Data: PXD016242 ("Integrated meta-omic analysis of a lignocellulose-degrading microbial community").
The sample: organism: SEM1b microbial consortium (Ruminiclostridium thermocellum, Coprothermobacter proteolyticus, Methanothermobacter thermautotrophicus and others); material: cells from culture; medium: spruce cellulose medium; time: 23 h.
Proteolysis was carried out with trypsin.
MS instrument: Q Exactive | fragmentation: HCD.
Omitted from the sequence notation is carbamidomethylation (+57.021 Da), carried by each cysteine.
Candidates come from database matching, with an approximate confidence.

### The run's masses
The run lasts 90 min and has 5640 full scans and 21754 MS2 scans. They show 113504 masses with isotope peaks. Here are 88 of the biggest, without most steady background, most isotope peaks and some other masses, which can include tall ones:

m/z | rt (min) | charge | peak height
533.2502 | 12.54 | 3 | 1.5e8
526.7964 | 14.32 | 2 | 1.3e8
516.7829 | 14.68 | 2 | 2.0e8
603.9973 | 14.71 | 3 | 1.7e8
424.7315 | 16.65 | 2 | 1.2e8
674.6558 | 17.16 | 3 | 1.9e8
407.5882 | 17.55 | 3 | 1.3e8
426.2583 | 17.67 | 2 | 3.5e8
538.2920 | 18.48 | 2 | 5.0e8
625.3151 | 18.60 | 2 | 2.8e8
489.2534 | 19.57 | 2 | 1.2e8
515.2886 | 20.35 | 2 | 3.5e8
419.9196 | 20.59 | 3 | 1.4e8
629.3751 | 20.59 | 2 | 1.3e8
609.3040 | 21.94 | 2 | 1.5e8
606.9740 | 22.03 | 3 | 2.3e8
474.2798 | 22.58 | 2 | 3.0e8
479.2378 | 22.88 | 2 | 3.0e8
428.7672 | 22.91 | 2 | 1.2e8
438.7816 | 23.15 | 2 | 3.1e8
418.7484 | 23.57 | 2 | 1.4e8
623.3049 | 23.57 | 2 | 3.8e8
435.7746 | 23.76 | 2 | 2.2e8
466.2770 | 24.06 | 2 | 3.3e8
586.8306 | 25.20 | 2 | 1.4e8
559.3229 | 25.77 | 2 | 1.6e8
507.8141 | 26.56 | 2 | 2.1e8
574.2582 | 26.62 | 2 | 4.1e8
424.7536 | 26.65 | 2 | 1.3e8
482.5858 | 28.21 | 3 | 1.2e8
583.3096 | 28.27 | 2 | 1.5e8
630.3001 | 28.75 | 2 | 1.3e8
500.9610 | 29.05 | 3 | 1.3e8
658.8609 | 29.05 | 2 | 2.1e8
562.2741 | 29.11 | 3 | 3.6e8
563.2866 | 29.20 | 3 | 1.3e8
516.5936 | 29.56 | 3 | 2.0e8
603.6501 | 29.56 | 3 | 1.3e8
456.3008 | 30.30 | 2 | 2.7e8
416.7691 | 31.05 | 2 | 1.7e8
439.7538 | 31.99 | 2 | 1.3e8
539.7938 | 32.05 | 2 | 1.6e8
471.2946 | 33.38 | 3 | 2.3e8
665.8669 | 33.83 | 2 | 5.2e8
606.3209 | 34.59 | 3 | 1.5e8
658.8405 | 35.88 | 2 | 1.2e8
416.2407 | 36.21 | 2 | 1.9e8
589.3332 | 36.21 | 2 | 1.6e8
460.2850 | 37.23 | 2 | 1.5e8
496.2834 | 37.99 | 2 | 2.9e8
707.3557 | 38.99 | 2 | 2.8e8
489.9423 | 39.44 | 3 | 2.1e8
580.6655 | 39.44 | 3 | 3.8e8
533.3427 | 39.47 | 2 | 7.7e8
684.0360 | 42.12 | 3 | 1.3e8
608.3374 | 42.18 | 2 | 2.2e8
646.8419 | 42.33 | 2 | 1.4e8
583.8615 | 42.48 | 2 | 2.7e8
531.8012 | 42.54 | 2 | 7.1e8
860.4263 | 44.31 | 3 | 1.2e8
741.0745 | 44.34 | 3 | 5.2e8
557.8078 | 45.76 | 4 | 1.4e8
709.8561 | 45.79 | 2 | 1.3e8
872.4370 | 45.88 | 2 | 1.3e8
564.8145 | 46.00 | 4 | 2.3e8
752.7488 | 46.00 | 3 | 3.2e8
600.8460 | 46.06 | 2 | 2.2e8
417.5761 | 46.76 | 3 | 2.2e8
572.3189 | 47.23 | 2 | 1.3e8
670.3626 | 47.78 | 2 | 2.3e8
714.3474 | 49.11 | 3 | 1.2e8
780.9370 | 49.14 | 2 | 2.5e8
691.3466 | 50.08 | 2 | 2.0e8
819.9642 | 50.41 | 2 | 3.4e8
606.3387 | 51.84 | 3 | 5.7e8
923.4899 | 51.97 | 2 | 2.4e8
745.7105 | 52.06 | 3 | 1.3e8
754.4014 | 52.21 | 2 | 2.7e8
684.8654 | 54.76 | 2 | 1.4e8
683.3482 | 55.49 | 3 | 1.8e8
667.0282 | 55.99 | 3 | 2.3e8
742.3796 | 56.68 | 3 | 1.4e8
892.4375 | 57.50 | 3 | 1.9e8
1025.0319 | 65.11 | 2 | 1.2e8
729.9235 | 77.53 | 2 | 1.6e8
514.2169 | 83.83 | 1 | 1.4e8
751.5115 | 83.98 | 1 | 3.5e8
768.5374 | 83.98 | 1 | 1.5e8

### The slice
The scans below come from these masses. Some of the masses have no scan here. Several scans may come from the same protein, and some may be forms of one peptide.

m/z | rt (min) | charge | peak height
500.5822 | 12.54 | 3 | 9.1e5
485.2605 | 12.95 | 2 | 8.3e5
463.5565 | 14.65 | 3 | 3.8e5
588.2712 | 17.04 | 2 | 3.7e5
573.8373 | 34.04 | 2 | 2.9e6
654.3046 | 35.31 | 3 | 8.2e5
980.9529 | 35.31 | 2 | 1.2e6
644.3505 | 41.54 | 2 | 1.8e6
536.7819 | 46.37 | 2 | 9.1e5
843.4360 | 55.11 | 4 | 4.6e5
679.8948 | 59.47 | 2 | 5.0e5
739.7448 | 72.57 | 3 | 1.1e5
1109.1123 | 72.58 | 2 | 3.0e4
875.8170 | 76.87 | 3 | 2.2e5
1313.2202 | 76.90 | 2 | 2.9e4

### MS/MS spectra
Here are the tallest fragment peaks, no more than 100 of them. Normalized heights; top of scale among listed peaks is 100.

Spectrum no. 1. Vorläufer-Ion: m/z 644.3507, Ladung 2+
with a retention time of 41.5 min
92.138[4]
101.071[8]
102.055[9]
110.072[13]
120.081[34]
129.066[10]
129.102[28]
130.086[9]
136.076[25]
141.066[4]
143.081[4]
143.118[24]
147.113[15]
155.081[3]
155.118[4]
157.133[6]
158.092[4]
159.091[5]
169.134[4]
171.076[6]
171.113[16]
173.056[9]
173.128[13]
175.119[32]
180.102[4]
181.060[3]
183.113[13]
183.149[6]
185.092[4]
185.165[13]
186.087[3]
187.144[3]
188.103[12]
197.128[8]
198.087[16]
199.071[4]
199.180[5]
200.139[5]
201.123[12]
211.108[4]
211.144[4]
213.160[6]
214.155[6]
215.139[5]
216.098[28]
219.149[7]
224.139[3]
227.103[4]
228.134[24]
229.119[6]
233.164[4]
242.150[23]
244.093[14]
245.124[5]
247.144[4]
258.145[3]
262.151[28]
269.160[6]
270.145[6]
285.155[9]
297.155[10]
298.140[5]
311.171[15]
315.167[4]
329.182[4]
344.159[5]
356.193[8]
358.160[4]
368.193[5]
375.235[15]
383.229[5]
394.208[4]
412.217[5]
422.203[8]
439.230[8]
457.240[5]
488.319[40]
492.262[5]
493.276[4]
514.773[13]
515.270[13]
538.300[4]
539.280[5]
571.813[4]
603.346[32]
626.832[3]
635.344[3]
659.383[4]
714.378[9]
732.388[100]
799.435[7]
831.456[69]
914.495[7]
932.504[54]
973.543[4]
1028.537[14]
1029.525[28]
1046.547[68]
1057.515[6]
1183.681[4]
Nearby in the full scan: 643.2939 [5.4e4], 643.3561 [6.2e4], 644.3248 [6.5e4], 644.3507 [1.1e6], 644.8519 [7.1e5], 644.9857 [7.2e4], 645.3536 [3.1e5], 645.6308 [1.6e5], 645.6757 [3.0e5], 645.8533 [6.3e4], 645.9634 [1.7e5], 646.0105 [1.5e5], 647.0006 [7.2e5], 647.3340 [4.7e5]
Matched peaks:
175.119 → y_1
262.151 → y_2
375.235 → y_3
488.319 → y_4
603.346 → y_5
732.388 → y_6
831.456 → y_7
932.504 → y_8
1046.547 → y_9
129.066 → b_2
242.150 → b_3
356.193 → b_4
457.240 → b_5
158.092 → y_1-NH3
245.124 → y_2-NH3
714.378 → y_6-H2O
914.495 → y_8-H2O
1028.537 → y_9-H2O
1029.525 → y_9-NH3
514.773 → y_9-H2O++
224.139 → b_3-H2O
439.230 → b_5-H2O
538.300 → b_6-H2O
539.280 → b_6-NH3
101.071 → a_2
214.155 → a_3
635.344 → precursor-H2O++
143.118 → int GI-CO
171.113 → int GI
173.128 → int TV-CO
183.113 → int TV-H2O
188.103 → int NT-CO
198.087 → int NT-H2O
200.139 → int IN-CO
201.123 → int TV
211.108 → int VE-H2O
216.098 → int NT
228.134 → int IN
229.119 → int VE
285.155 → int GIN
297.155 → int NTV-H2O
311.171 → int INT-H2O
315.167 → int NTV
329.182 → int INT
358.160 → int EDL
102.055 → immonium E
515.270 → y_9-H2O++ isotope
Peptide matches:
* AGINTVEDLISR	99%

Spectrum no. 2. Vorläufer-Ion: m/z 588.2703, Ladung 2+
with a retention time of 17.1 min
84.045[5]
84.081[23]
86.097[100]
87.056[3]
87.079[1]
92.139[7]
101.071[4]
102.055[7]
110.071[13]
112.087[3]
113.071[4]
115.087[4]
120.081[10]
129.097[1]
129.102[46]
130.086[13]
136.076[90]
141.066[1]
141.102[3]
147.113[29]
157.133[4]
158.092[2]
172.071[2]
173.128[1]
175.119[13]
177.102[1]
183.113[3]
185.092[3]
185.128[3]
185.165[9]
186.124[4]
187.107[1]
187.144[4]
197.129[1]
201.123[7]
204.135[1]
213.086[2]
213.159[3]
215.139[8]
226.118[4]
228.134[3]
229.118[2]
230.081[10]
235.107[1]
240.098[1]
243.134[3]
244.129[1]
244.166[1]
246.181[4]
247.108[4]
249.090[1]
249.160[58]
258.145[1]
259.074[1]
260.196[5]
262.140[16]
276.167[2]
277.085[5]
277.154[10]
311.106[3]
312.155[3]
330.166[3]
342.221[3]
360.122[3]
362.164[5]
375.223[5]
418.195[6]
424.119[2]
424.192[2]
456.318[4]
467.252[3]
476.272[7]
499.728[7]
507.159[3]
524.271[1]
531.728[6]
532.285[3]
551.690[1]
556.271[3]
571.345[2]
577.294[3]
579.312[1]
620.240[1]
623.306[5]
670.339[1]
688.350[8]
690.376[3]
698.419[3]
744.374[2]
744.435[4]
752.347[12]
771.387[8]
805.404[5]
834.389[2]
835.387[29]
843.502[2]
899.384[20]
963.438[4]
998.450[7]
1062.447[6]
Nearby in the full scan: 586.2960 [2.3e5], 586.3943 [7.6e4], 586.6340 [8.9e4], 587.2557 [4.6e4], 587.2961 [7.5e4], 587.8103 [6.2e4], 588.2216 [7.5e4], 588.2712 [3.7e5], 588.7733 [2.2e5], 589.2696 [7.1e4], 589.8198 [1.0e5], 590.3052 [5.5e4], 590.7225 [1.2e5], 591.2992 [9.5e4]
Matched peaks:
147.113 → y_1
262.140 → y_2
375.223 → y_3
476.272 → y_4
623.306 → y_5
312.155 → y_5++
752.347 → y_6
899.384 → y_7
1062.447 → y_8
531.728 → y_8++
277.154 → b_2
424.192 → b_3
129.102 → y_1-H2O
130.086 → y_1-NH3
244.129 → y_2-H2O
688.350 → y_6-CH4SO
835.387 → y_7-CH4SO
998.450 → y_8-CH4SO
499.728 → y_8-CH4SO++
249.160 → a_2
556.271 → precursor-CH4SO++
187.144 → int TI-CO
197.129 → int TI-H2O
201.123 → int ID-CO
215.139 → int TI
229.118 → int ID
249.090 → int M[Oxidation]T
259.074 → int M[Oxidation]E-H2O
277.085 → int M[Oxidation]E
311.106 → int YM[Oxidation]
330.166 → int TID
424.119 → int M[Oxidation]EM[Oxidation]
84.045 → immonium E-H2O
84.081 → immonium K-NH3
86.097 → immonium L/I
102.055 → immonium E
136.076 → immonium Y
Peptide matches:
* LYM[Oxidation]EM[Oxidation]TIDK	99%

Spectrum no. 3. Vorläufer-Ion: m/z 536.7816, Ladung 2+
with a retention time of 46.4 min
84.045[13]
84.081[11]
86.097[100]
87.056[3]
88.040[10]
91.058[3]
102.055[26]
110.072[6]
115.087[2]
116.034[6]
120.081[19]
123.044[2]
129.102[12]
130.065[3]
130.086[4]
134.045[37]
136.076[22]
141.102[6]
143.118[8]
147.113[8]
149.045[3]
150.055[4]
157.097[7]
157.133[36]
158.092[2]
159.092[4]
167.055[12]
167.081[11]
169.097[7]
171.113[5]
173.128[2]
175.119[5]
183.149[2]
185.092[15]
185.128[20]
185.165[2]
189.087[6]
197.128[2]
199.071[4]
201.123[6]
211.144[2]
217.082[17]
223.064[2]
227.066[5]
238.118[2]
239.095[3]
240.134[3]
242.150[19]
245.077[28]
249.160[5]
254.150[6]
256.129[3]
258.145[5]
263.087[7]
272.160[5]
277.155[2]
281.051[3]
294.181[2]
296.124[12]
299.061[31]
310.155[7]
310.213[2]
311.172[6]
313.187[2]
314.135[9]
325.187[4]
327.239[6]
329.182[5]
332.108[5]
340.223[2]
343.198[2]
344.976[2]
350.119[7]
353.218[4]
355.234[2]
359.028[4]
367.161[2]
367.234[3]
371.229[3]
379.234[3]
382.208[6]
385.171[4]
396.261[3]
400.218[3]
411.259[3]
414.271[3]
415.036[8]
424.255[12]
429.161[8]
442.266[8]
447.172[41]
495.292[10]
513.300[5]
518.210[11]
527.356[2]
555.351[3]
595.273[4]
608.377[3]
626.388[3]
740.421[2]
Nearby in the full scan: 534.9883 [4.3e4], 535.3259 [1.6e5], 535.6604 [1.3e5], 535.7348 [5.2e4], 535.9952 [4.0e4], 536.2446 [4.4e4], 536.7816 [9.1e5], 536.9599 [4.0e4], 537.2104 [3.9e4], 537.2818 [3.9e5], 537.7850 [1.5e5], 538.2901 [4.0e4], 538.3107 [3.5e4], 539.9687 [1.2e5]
Matched peaks:
134.045 → y_1
263.087 → y_2
350.119 → y_3
447.172 → y_4
518.210 → y_5
185.128 → b_2
242.150 → b_3
355.234 → b_4
442.266 → b_5
555.351 → b_6
626.388 → b_7
116.034 → y_1-H2O
245.077 → y_2-H2O
332.108 → y_3-H2O
429.161 → y_4-H2O
424.255 → b_5-H2O
608.377 → b_7-H2O
157.133 → a_2
327.239 → a_4
414.271 → a_5
527.356 → a_6
141.102 → int AP-CO
143.118 → int LG-CO
157.097 → int PS-CO
167.081 → int PS-H2O
169.097 → int AP
171.113 → int LG
173.128 → int LS-CO
185.092 → int PS
189.087 → int SE-CO
199.071 → int SE-H2O
201.123 → int LS
217.082 → int SE
238.118 → int APS-H2O
240.134 → int GLS-H2O
254.150 → int SLA-H2O
256.129 → int APS
258.145 → int GLS
272.160 → int SLA
296.124 → int PSE-H2O
314.135 → int PSE
371.229 → int LGLS
385.171 → int APSE
84.045 → immonium E-H2O
86.097 → immonium L/I
88.040 → immonium D
102.055 → immonium E
Peptide matches:
* ALGLSLAPSED	99%

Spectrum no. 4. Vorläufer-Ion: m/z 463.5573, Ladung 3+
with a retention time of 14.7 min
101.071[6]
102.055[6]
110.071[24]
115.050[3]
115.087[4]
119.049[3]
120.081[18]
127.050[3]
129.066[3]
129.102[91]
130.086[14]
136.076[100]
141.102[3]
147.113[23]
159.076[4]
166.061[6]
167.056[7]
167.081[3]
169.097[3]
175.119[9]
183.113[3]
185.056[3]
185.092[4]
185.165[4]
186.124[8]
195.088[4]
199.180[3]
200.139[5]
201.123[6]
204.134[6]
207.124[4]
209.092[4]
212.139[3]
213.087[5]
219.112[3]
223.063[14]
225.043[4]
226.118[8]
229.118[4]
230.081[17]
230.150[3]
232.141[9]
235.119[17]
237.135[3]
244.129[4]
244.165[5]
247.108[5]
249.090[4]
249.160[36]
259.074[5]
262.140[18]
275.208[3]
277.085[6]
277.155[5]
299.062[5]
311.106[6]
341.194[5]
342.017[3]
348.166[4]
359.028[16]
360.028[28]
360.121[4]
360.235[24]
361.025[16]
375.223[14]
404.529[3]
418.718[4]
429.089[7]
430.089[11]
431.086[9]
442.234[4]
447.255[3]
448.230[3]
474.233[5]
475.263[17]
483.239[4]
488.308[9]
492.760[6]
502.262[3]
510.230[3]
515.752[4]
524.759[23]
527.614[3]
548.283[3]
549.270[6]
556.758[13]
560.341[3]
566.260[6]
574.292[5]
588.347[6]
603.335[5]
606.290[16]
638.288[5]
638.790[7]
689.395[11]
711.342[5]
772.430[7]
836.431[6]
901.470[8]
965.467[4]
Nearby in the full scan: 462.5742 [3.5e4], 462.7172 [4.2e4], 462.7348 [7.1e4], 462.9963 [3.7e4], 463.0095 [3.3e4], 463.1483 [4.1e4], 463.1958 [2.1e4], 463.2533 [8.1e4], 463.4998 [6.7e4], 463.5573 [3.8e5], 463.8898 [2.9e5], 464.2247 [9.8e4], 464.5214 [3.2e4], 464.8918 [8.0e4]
Relative to scan 2, the neutral mass is about 213.12 Da heavier. Recurring here: that scan's b_2. Shifted by that mass: that scan's y_1 to 360.235 (y_3 here), y_2 to 475.263 (y_4 here), y_3 to 588.347 (y_5 here), y_4 to 689.395 (y_6 here), y_5 to 836.431 (y_7 here).
Matched peaks:
175.119 → y_1
232.141 → y_2
360.235 → y_3
475.263 → y_4
588.347 → y_5
689.395 → y_6
836.431 → y_7
418.718 → y_7++
965.467 → y_8
483.239 → y_8++
556.758 → y_9++
638.288 → y_10++
277.155 → b_2
772.430 → y_7-CH4SO
901.470 → y_8-CH4SO
474.233 → y_8-H2O++
524.759 → y_9-CH4SO++
606.290 → y_10-CH4SO++
249.160 → a_2
102.055 → immonium E
136.076 → immonium Y
638.790 → y_10++ isotope
Peptide matches:
* LYM[Oxidation]EM[Oxidation]TIDKGR	99%

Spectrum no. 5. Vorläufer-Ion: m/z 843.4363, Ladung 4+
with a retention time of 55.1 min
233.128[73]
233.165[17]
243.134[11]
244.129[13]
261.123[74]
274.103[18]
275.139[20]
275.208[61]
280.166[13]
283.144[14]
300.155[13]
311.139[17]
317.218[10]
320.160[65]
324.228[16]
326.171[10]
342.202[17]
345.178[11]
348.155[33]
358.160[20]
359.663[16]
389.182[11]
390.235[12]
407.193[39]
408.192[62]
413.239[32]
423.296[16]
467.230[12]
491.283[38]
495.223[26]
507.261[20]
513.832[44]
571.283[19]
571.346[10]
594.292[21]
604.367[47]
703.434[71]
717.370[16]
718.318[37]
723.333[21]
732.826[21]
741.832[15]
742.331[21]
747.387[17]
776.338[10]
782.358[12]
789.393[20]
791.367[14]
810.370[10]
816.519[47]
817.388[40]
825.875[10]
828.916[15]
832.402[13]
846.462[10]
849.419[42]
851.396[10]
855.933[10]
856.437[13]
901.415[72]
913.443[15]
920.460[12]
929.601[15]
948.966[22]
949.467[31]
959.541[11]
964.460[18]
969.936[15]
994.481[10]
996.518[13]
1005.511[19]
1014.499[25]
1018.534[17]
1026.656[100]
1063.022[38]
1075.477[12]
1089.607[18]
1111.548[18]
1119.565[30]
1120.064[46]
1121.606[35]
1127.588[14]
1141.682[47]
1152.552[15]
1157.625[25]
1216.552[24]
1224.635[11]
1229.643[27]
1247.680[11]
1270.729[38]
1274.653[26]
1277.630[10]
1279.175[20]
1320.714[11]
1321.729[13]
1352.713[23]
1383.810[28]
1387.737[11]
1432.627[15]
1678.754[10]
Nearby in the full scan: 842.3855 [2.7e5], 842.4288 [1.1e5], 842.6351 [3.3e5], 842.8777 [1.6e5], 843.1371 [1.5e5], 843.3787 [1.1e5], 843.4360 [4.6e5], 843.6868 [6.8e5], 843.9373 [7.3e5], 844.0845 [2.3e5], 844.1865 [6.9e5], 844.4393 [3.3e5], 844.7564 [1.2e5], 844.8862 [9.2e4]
Matched peaks:
275.208 → y_2
390.235 → y_3
491.283 → y_4
604.367 → y_5
703.434 → y_6
816.519 → y_7
929.601 → y_8
1026.656 → y_9
513.832 → y_9++
1141.682 → y_10
571.346 → y_10++
1270.729 → y_11
1383.810 → y_12
1121.606 → y_19++
1229.643 → y_21++
1279.175 → y_22++
1352.713 → y_23++
320.160 → b_3
407.193 → b_4
913.443 → b_8
1014.499 → b_9
1089.607 → y_19-CH4SO++
1320.714 → y_23-CH4SO++
389.182 → b_4-H2O
324.228 → int PLI
326.171 → int DPL
342.202 → int VLE
345.178 → int TDK
348.155 → int SPY
358.160 → int LED
408.192 → int PYF
423.296 → int PLIV
495.223 → int SPYF
507.261 → int PYFV
723.333 → int PYFVTD
Peptide matches:
* GYVSPYFVTDPERM[Oxidation]ETVLEDPLIVITDKK	99%

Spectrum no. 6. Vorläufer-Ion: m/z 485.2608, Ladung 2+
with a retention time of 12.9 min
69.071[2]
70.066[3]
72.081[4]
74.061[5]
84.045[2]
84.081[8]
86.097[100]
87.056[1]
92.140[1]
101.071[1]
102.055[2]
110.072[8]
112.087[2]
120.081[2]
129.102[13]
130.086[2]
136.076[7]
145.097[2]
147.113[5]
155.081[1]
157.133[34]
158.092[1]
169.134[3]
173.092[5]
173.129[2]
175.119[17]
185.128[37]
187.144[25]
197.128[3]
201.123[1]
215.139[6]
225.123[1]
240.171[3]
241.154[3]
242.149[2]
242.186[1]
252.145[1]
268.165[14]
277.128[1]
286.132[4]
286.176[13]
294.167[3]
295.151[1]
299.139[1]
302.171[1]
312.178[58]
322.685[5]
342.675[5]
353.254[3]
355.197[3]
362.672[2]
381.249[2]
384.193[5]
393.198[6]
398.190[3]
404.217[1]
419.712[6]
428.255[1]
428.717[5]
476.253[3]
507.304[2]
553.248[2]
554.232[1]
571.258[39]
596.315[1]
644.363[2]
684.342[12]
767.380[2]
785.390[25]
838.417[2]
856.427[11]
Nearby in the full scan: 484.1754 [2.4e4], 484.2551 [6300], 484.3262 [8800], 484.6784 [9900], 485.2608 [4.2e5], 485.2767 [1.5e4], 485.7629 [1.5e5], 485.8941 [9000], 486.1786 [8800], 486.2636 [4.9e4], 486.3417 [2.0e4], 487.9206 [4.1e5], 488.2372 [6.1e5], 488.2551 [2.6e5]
Matched peaks:
175.119 → y_1
312.178 → y_2
571.258 → y_5
286.132 → y_5++
684.342 → y_6
342.675 → y_6++
785.390 → y_7
393.198 → y_7++
856.427 → y_8
428.717 → y_8++
185.128 → b_2
286.176 → b_3
158.092 → y_1-NH3
294.167 → y_2-H2O
295.151 → y_2-NH3
553.248 → y_5-H2O
554.232 → y_5-NH3
277.128 → y_5-H2O++
767.380 → y_7-H2O
384.193 → y_7-H2O++
838.417 → y_8-H2O
419.712 → y_8-H2O++
268.165 → b_3-H2O
381.249 → b_4-H2O
157.133 → a_2
476.253 → precursor-H2O++
145.097 → int AT-CO
155.081 → int AT-H2O
173.092 → int AT
173.129 → int LS-CO
187.144 → int TL-CO
197.128 → int TL-H2O
201.123 → int LS
215.139 → int TL
302.171 → int TLS
74.061 → immonium T
86.097 → immonium L/I
110.072 → immonium H
112.087 → immonium R-NH3
Peptide matches:
* IATLSGDHR	99%

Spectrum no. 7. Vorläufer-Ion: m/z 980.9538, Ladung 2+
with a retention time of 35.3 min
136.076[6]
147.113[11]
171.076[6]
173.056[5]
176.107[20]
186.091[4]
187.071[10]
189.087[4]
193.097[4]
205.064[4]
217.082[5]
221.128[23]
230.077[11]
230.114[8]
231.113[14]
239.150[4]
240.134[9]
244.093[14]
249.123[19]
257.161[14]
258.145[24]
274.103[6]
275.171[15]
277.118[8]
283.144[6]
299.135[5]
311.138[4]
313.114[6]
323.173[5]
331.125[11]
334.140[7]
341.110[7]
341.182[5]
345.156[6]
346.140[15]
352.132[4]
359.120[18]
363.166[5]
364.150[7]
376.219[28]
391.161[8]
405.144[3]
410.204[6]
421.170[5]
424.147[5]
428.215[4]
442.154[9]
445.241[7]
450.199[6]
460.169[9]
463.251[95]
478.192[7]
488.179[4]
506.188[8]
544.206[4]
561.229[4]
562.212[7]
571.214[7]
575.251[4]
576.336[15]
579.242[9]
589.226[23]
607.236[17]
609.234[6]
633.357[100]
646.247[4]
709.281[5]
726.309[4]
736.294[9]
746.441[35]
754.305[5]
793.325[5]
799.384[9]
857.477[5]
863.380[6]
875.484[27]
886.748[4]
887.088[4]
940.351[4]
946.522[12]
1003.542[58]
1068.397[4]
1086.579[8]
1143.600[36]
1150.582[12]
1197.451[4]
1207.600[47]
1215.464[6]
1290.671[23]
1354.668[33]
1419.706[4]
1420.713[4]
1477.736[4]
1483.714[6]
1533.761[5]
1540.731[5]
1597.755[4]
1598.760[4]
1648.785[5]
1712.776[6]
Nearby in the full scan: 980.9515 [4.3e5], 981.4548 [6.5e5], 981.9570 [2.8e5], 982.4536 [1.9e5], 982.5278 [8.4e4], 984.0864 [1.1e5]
Matched peaks:
147.113 → y_1
275.171 → y_2
376.219 → y_3
463.251 → y_4
576.336 → y_5
633.357 → y_6
746.441 → y_7
875.484 → y_8
946.522 → y_9
1003.542 → y_10
1150.582 → y_11
1207.600 → y_12
1354.668 → y_13
1483.714 → y_14
1540.731 → y_15
1597.755 → y_16
799.384 → y_16++
1712.776 → y_17
249.123 → b_2
364.150 → b_3
421.170 → b_4
478.192 → b_5
607.236 → b_6
754.305 → b_7
1215.464 → b_12
257.161 → y_2-H2O
258.145 → y_2-NH3
445.241 → y_4-H2O
857.477 → y_8-H2O
1086.579 → y_11-CH4SO
1143.600 → y_12-CH4SO
1290.671 → y_13-CH4SO
1419.706 → y_14-CH4SO
1533.761 → y_16-CH4SO
1648.785 → y_17-CH4SO
231.113 → b_2-H2O
346.140 → b_3-H2O
589.226 → b_6-H2O
736.294 → b_7-H2O
940.351 → b_9-H2O
1197.451 → b_12-H2O
221.128 → a_2
450.199 → a_5
579.242 → a_6
726.309 → a_7
171.076 → int ST-H2O
173.056 → int DG
187.071 → int GE
189.087 → int ST
205.064 → int GM[Oxidation]
217.082 → int TD
230.077 → int DGG
230.114 → int TQ
244.093 → int GGE
274.103 → int TDG
277.118 → int EF
331.125 → int TDGG
334.140 → int GEF
352.132 → int FGM[Oxidation]
359.120 → int DGGE
391.161 → int GGEF
405.144 → int M[Oxidation]GAE
1420.713 → y_14-CH4SO isotope
1598.760 → y_16 isotope
Peptide matches:
* FTDGGEFGM[Oxidation]GAEIGISTQK	99%

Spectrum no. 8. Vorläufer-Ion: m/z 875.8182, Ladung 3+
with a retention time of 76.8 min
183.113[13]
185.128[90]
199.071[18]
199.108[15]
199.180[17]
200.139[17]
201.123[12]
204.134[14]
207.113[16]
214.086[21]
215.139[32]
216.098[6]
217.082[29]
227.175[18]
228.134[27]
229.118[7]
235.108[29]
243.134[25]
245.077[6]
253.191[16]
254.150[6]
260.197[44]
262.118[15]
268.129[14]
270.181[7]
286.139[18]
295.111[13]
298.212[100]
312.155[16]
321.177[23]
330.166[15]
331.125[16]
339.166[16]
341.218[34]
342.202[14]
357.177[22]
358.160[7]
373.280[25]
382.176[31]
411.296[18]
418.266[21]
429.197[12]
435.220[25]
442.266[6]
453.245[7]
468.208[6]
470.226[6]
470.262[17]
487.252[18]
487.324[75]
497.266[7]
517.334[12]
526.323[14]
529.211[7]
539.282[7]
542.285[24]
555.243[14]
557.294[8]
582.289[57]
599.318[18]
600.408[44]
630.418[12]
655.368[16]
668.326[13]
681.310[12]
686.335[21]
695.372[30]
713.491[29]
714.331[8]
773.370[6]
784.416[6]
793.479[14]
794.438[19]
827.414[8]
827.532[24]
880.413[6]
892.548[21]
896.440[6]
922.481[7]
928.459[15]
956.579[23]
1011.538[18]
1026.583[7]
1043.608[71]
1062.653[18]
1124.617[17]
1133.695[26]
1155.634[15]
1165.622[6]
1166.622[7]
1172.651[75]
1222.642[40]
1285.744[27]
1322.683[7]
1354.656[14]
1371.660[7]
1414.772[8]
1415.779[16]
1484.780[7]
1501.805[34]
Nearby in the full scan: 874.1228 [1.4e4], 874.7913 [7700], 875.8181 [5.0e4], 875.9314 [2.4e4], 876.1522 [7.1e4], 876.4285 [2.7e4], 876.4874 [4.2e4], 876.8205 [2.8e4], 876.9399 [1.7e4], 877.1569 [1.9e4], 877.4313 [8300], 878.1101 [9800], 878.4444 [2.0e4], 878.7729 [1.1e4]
Matched peaks:
260.197 → y_2
373.280 → y_3
487.324 → y_4
600.408 → y_5
713.491 → y_6
827.532 → y_7
956.579 → y_8
1043.608 → y_9
1172.651 → y_10
1285.744 → y_11
1414.772 → y_12
1501.805 → y_13
185.128 → b_2
298.212 → b_3
411.296 → b_4
526.323 → b_5
655.368 → b_6
1011.538 → b_10
1124.617 → b_11
1026.583 → y_9-NH3
1155.634 → y_10-NH3
1484.780 → y_13-NH3
922.481 → b_9-H2O
1322.683 → b_13-H2O
268.129 → int PTS-H2O
286.139 → int PTS
312.155 → int LSE-H2O
330.166 → int LSE
331.125 → int SEN
339.166 → int ENL-H2O
341.218 → int NLL
342.202 → int ILD
357.177 → int ENL
358.160 → int LDE
470.262 → int ENLL
557.294 → int PTSALS
Peptide matches:
* ALILDEPTSALSELESENLLNLLK	99%

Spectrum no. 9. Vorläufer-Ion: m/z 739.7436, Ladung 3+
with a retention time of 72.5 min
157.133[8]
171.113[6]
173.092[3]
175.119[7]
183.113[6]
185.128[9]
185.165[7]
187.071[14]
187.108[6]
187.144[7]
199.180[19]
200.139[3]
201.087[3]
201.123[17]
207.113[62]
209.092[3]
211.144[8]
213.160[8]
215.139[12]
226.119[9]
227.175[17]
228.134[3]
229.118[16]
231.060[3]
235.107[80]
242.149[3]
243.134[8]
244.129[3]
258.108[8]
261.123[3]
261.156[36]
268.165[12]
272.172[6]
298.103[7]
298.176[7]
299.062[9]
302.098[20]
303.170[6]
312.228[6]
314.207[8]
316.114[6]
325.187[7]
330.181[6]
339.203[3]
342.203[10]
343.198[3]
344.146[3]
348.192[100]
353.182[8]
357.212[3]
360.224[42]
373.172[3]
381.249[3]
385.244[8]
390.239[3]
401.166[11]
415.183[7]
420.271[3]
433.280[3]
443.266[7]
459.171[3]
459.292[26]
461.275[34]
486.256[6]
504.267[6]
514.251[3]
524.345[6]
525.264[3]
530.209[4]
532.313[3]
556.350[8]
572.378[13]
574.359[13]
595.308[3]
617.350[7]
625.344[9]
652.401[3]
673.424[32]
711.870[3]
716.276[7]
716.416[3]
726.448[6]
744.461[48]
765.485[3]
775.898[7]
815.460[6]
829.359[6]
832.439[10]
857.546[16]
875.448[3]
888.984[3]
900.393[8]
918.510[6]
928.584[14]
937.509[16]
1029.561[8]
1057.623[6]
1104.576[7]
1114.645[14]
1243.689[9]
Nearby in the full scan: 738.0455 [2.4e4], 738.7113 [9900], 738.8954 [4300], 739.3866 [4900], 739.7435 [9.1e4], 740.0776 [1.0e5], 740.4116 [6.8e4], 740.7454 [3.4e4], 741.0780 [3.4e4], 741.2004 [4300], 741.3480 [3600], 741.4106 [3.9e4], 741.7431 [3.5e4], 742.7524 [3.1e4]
Matched peaks:
261.156 → y_2
360.224 → y_3
459.292 → y_4
572.378 → y_5
673.424 → y_6
744.461 → y_7
857.546 → y_8
928.584 → y_9
1057.623 → y_10
1114.645 → y_11
1243.689 → y_12
235.107 → b_2
348.192 → b_3
461.275 → b_4
574.359 → b_5
875.448 → b_8
244.129 → y_2-NH3
343.198 → y_3-NH3
726.448 → y_7-H2O
420.271 → y_8-H2O++
330.181 → b_3-H2O
443.266 → b_4-H2O
556.350 → b_5-H2O
207.113 → a_2
433.280 → a_4
157.133 → int IA-CO
173.092 → int AT
185.128 → int IA
185.165 → int LV-CO
187.071 → int AD
187.144 → int TL-CO
199.180 → int LL-CO
201.087 → int EA
201.123 → int VE-CO
213.160 → int LV
215.139 → int TL
227.175 → int LL
229.118 → int VE
231.060 → int DD
258.108 → int GEA
298.103 → int EGE-H2O
302.098 → int ADD
312.228 → int LVV
314.207 → int TLV
316.114 → int EGE
344.146 → int DVE
357.212 → int ALAT
385.244 → int ATLV
401.166 → int ADDV
415.183 → int IADD
459.171 → int DDVE
Peptide matches:
* SFLLIADDVEGEALATLVVNK	99%

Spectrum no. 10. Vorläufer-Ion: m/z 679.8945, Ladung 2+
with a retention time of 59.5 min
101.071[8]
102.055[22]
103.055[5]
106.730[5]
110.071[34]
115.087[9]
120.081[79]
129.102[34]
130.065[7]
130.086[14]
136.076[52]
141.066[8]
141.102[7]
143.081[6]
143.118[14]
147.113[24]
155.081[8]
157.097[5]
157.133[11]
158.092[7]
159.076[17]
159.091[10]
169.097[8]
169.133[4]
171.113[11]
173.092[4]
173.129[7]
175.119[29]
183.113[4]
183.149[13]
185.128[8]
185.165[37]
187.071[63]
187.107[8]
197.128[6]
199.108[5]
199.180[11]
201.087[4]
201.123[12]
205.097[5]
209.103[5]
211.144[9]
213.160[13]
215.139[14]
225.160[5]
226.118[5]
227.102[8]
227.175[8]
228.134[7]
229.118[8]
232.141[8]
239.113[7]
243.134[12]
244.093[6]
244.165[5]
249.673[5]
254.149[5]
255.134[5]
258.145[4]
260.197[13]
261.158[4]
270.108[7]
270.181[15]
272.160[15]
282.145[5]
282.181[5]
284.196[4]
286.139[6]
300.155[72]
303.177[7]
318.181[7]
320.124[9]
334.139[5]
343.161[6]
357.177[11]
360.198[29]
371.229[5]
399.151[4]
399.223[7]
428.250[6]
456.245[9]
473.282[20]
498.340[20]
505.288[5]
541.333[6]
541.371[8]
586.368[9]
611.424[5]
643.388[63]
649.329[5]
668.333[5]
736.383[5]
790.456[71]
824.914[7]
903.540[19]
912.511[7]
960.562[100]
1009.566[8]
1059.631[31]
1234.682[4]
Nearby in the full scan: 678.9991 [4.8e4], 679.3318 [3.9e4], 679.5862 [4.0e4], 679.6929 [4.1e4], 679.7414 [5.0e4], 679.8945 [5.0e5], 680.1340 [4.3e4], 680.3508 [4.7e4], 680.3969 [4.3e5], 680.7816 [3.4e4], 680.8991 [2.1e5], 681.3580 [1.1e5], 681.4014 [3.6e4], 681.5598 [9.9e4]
Matched peaks:
175.119 → y_1
232.141 → y_2
303.177 → y_3
360.198 → y_4
473.282 → y_5
586.368 → y_6
643.388 → y_7
790.456 → y_8
903.540 → y_9
960.562 → y_10
1059.631 → y_11
187.071 → b_2
300.155 → b_3
399.223 → b_4
456.245 → b_5
158.092 → y_1-NH3
282.145 → b_3-H2O
159.076 → a_2
272.160 → a_3
371.229 → a_4
428.250 → a_5
129.102 → int VG-CO
143.118 → int GL-CO
157.097 → int VG
171.113 → int GL
185.165 → int IV-CO
199.180 → int LI-CO
205.097 → int FG
213.160 → int IV
215.139 → int EI-CO
227.175 → int LI
243.134 → int EI
261.158 → int LF
270.181 → int IVG
284.196 → int GLI
318.181 → int GLF
102.055 → immonium E
120.081 → immonium F
Peptide matches:
* GEIVGLFGLIGAGR	99%

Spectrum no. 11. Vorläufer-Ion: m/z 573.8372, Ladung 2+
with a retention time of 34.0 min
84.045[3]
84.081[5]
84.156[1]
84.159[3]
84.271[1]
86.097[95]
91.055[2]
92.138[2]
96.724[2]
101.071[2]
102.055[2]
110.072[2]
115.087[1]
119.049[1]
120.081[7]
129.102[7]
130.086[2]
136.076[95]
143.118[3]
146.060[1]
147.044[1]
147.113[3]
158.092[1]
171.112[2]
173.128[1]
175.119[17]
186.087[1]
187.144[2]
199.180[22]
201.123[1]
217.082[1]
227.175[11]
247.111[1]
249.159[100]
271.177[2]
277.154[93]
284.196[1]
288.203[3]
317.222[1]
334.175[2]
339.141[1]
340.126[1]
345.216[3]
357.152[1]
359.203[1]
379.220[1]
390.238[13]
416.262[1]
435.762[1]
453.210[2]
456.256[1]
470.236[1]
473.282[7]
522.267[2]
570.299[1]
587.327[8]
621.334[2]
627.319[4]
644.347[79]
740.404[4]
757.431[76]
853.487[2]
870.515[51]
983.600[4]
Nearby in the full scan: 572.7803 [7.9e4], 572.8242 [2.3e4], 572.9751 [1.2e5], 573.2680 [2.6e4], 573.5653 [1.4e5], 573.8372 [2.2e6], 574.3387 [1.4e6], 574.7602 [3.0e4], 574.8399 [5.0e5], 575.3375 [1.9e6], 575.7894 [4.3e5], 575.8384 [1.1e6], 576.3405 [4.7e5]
Matched peaks: no ion series assigned
Peptide matches: no reliable match

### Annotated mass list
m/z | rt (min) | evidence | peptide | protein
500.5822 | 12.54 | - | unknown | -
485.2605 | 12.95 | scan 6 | IATLSGDHR | rpoA
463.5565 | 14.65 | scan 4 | LYM[Oxidation]EM[Oxidation]TIDKGR | rpoA
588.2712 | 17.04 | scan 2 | LYM[Oxidation]EM[Oxidation]TIDK | rpoA
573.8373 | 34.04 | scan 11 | unknown | -
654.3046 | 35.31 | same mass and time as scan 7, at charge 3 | FTDGGEFGM[Oxidation]GAEIGISTQK | proA
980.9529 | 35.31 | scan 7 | FTDGGEFGM[Oxidation]GAEIGISTQK | proA
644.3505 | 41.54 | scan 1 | AGINTVEDLISR | rpoA
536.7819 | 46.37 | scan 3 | ALGLSLAPSED | rpoA
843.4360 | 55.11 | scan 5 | GYVSPYFVTDPERM[Oxidation]ETVLEDPLIVITDKK | groEL
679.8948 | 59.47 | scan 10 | GEIVGLFGLIGAGR | mglA
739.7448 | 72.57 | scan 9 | SFLLIADDVEGEALATLVVNK | groEL
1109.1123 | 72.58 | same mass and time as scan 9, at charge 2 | SFLLIADDVEGEALATLVVNK | groEL
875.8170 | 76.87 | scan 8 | ALILDEPTSALSELESENLLNLLK | mglA
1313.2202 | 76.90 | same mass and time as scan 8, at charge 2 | ALILDEPTSALSELESENLLNLLK | mglA

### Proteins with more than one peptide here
- Scans 1, 2, 3, 4 and 6: 5 peptides of DNA-directed RNA polymerase subunit alpha (rpoA, A3DJK1, Acetivibrio thermocellus). These scans cover residues 127-146, 269-280 and 305-315 of its 315 residues.
- Scans 5 and 9: 2 peptides of Chaperonin GroEL (groEL, B5Y894, Coprothermobacter proteolyticus). These scans cover residues 197-225 and 245-265 of its 537 residues.
- Scans 8 and 10: 2 peptides of ABC-type sugar (Aldose) transport system, ATPase component (mglA, B5Y8T1, Coprothermobacter proteolyticus). These scans cover residues 165-188 and 291-304 of its 507 residues.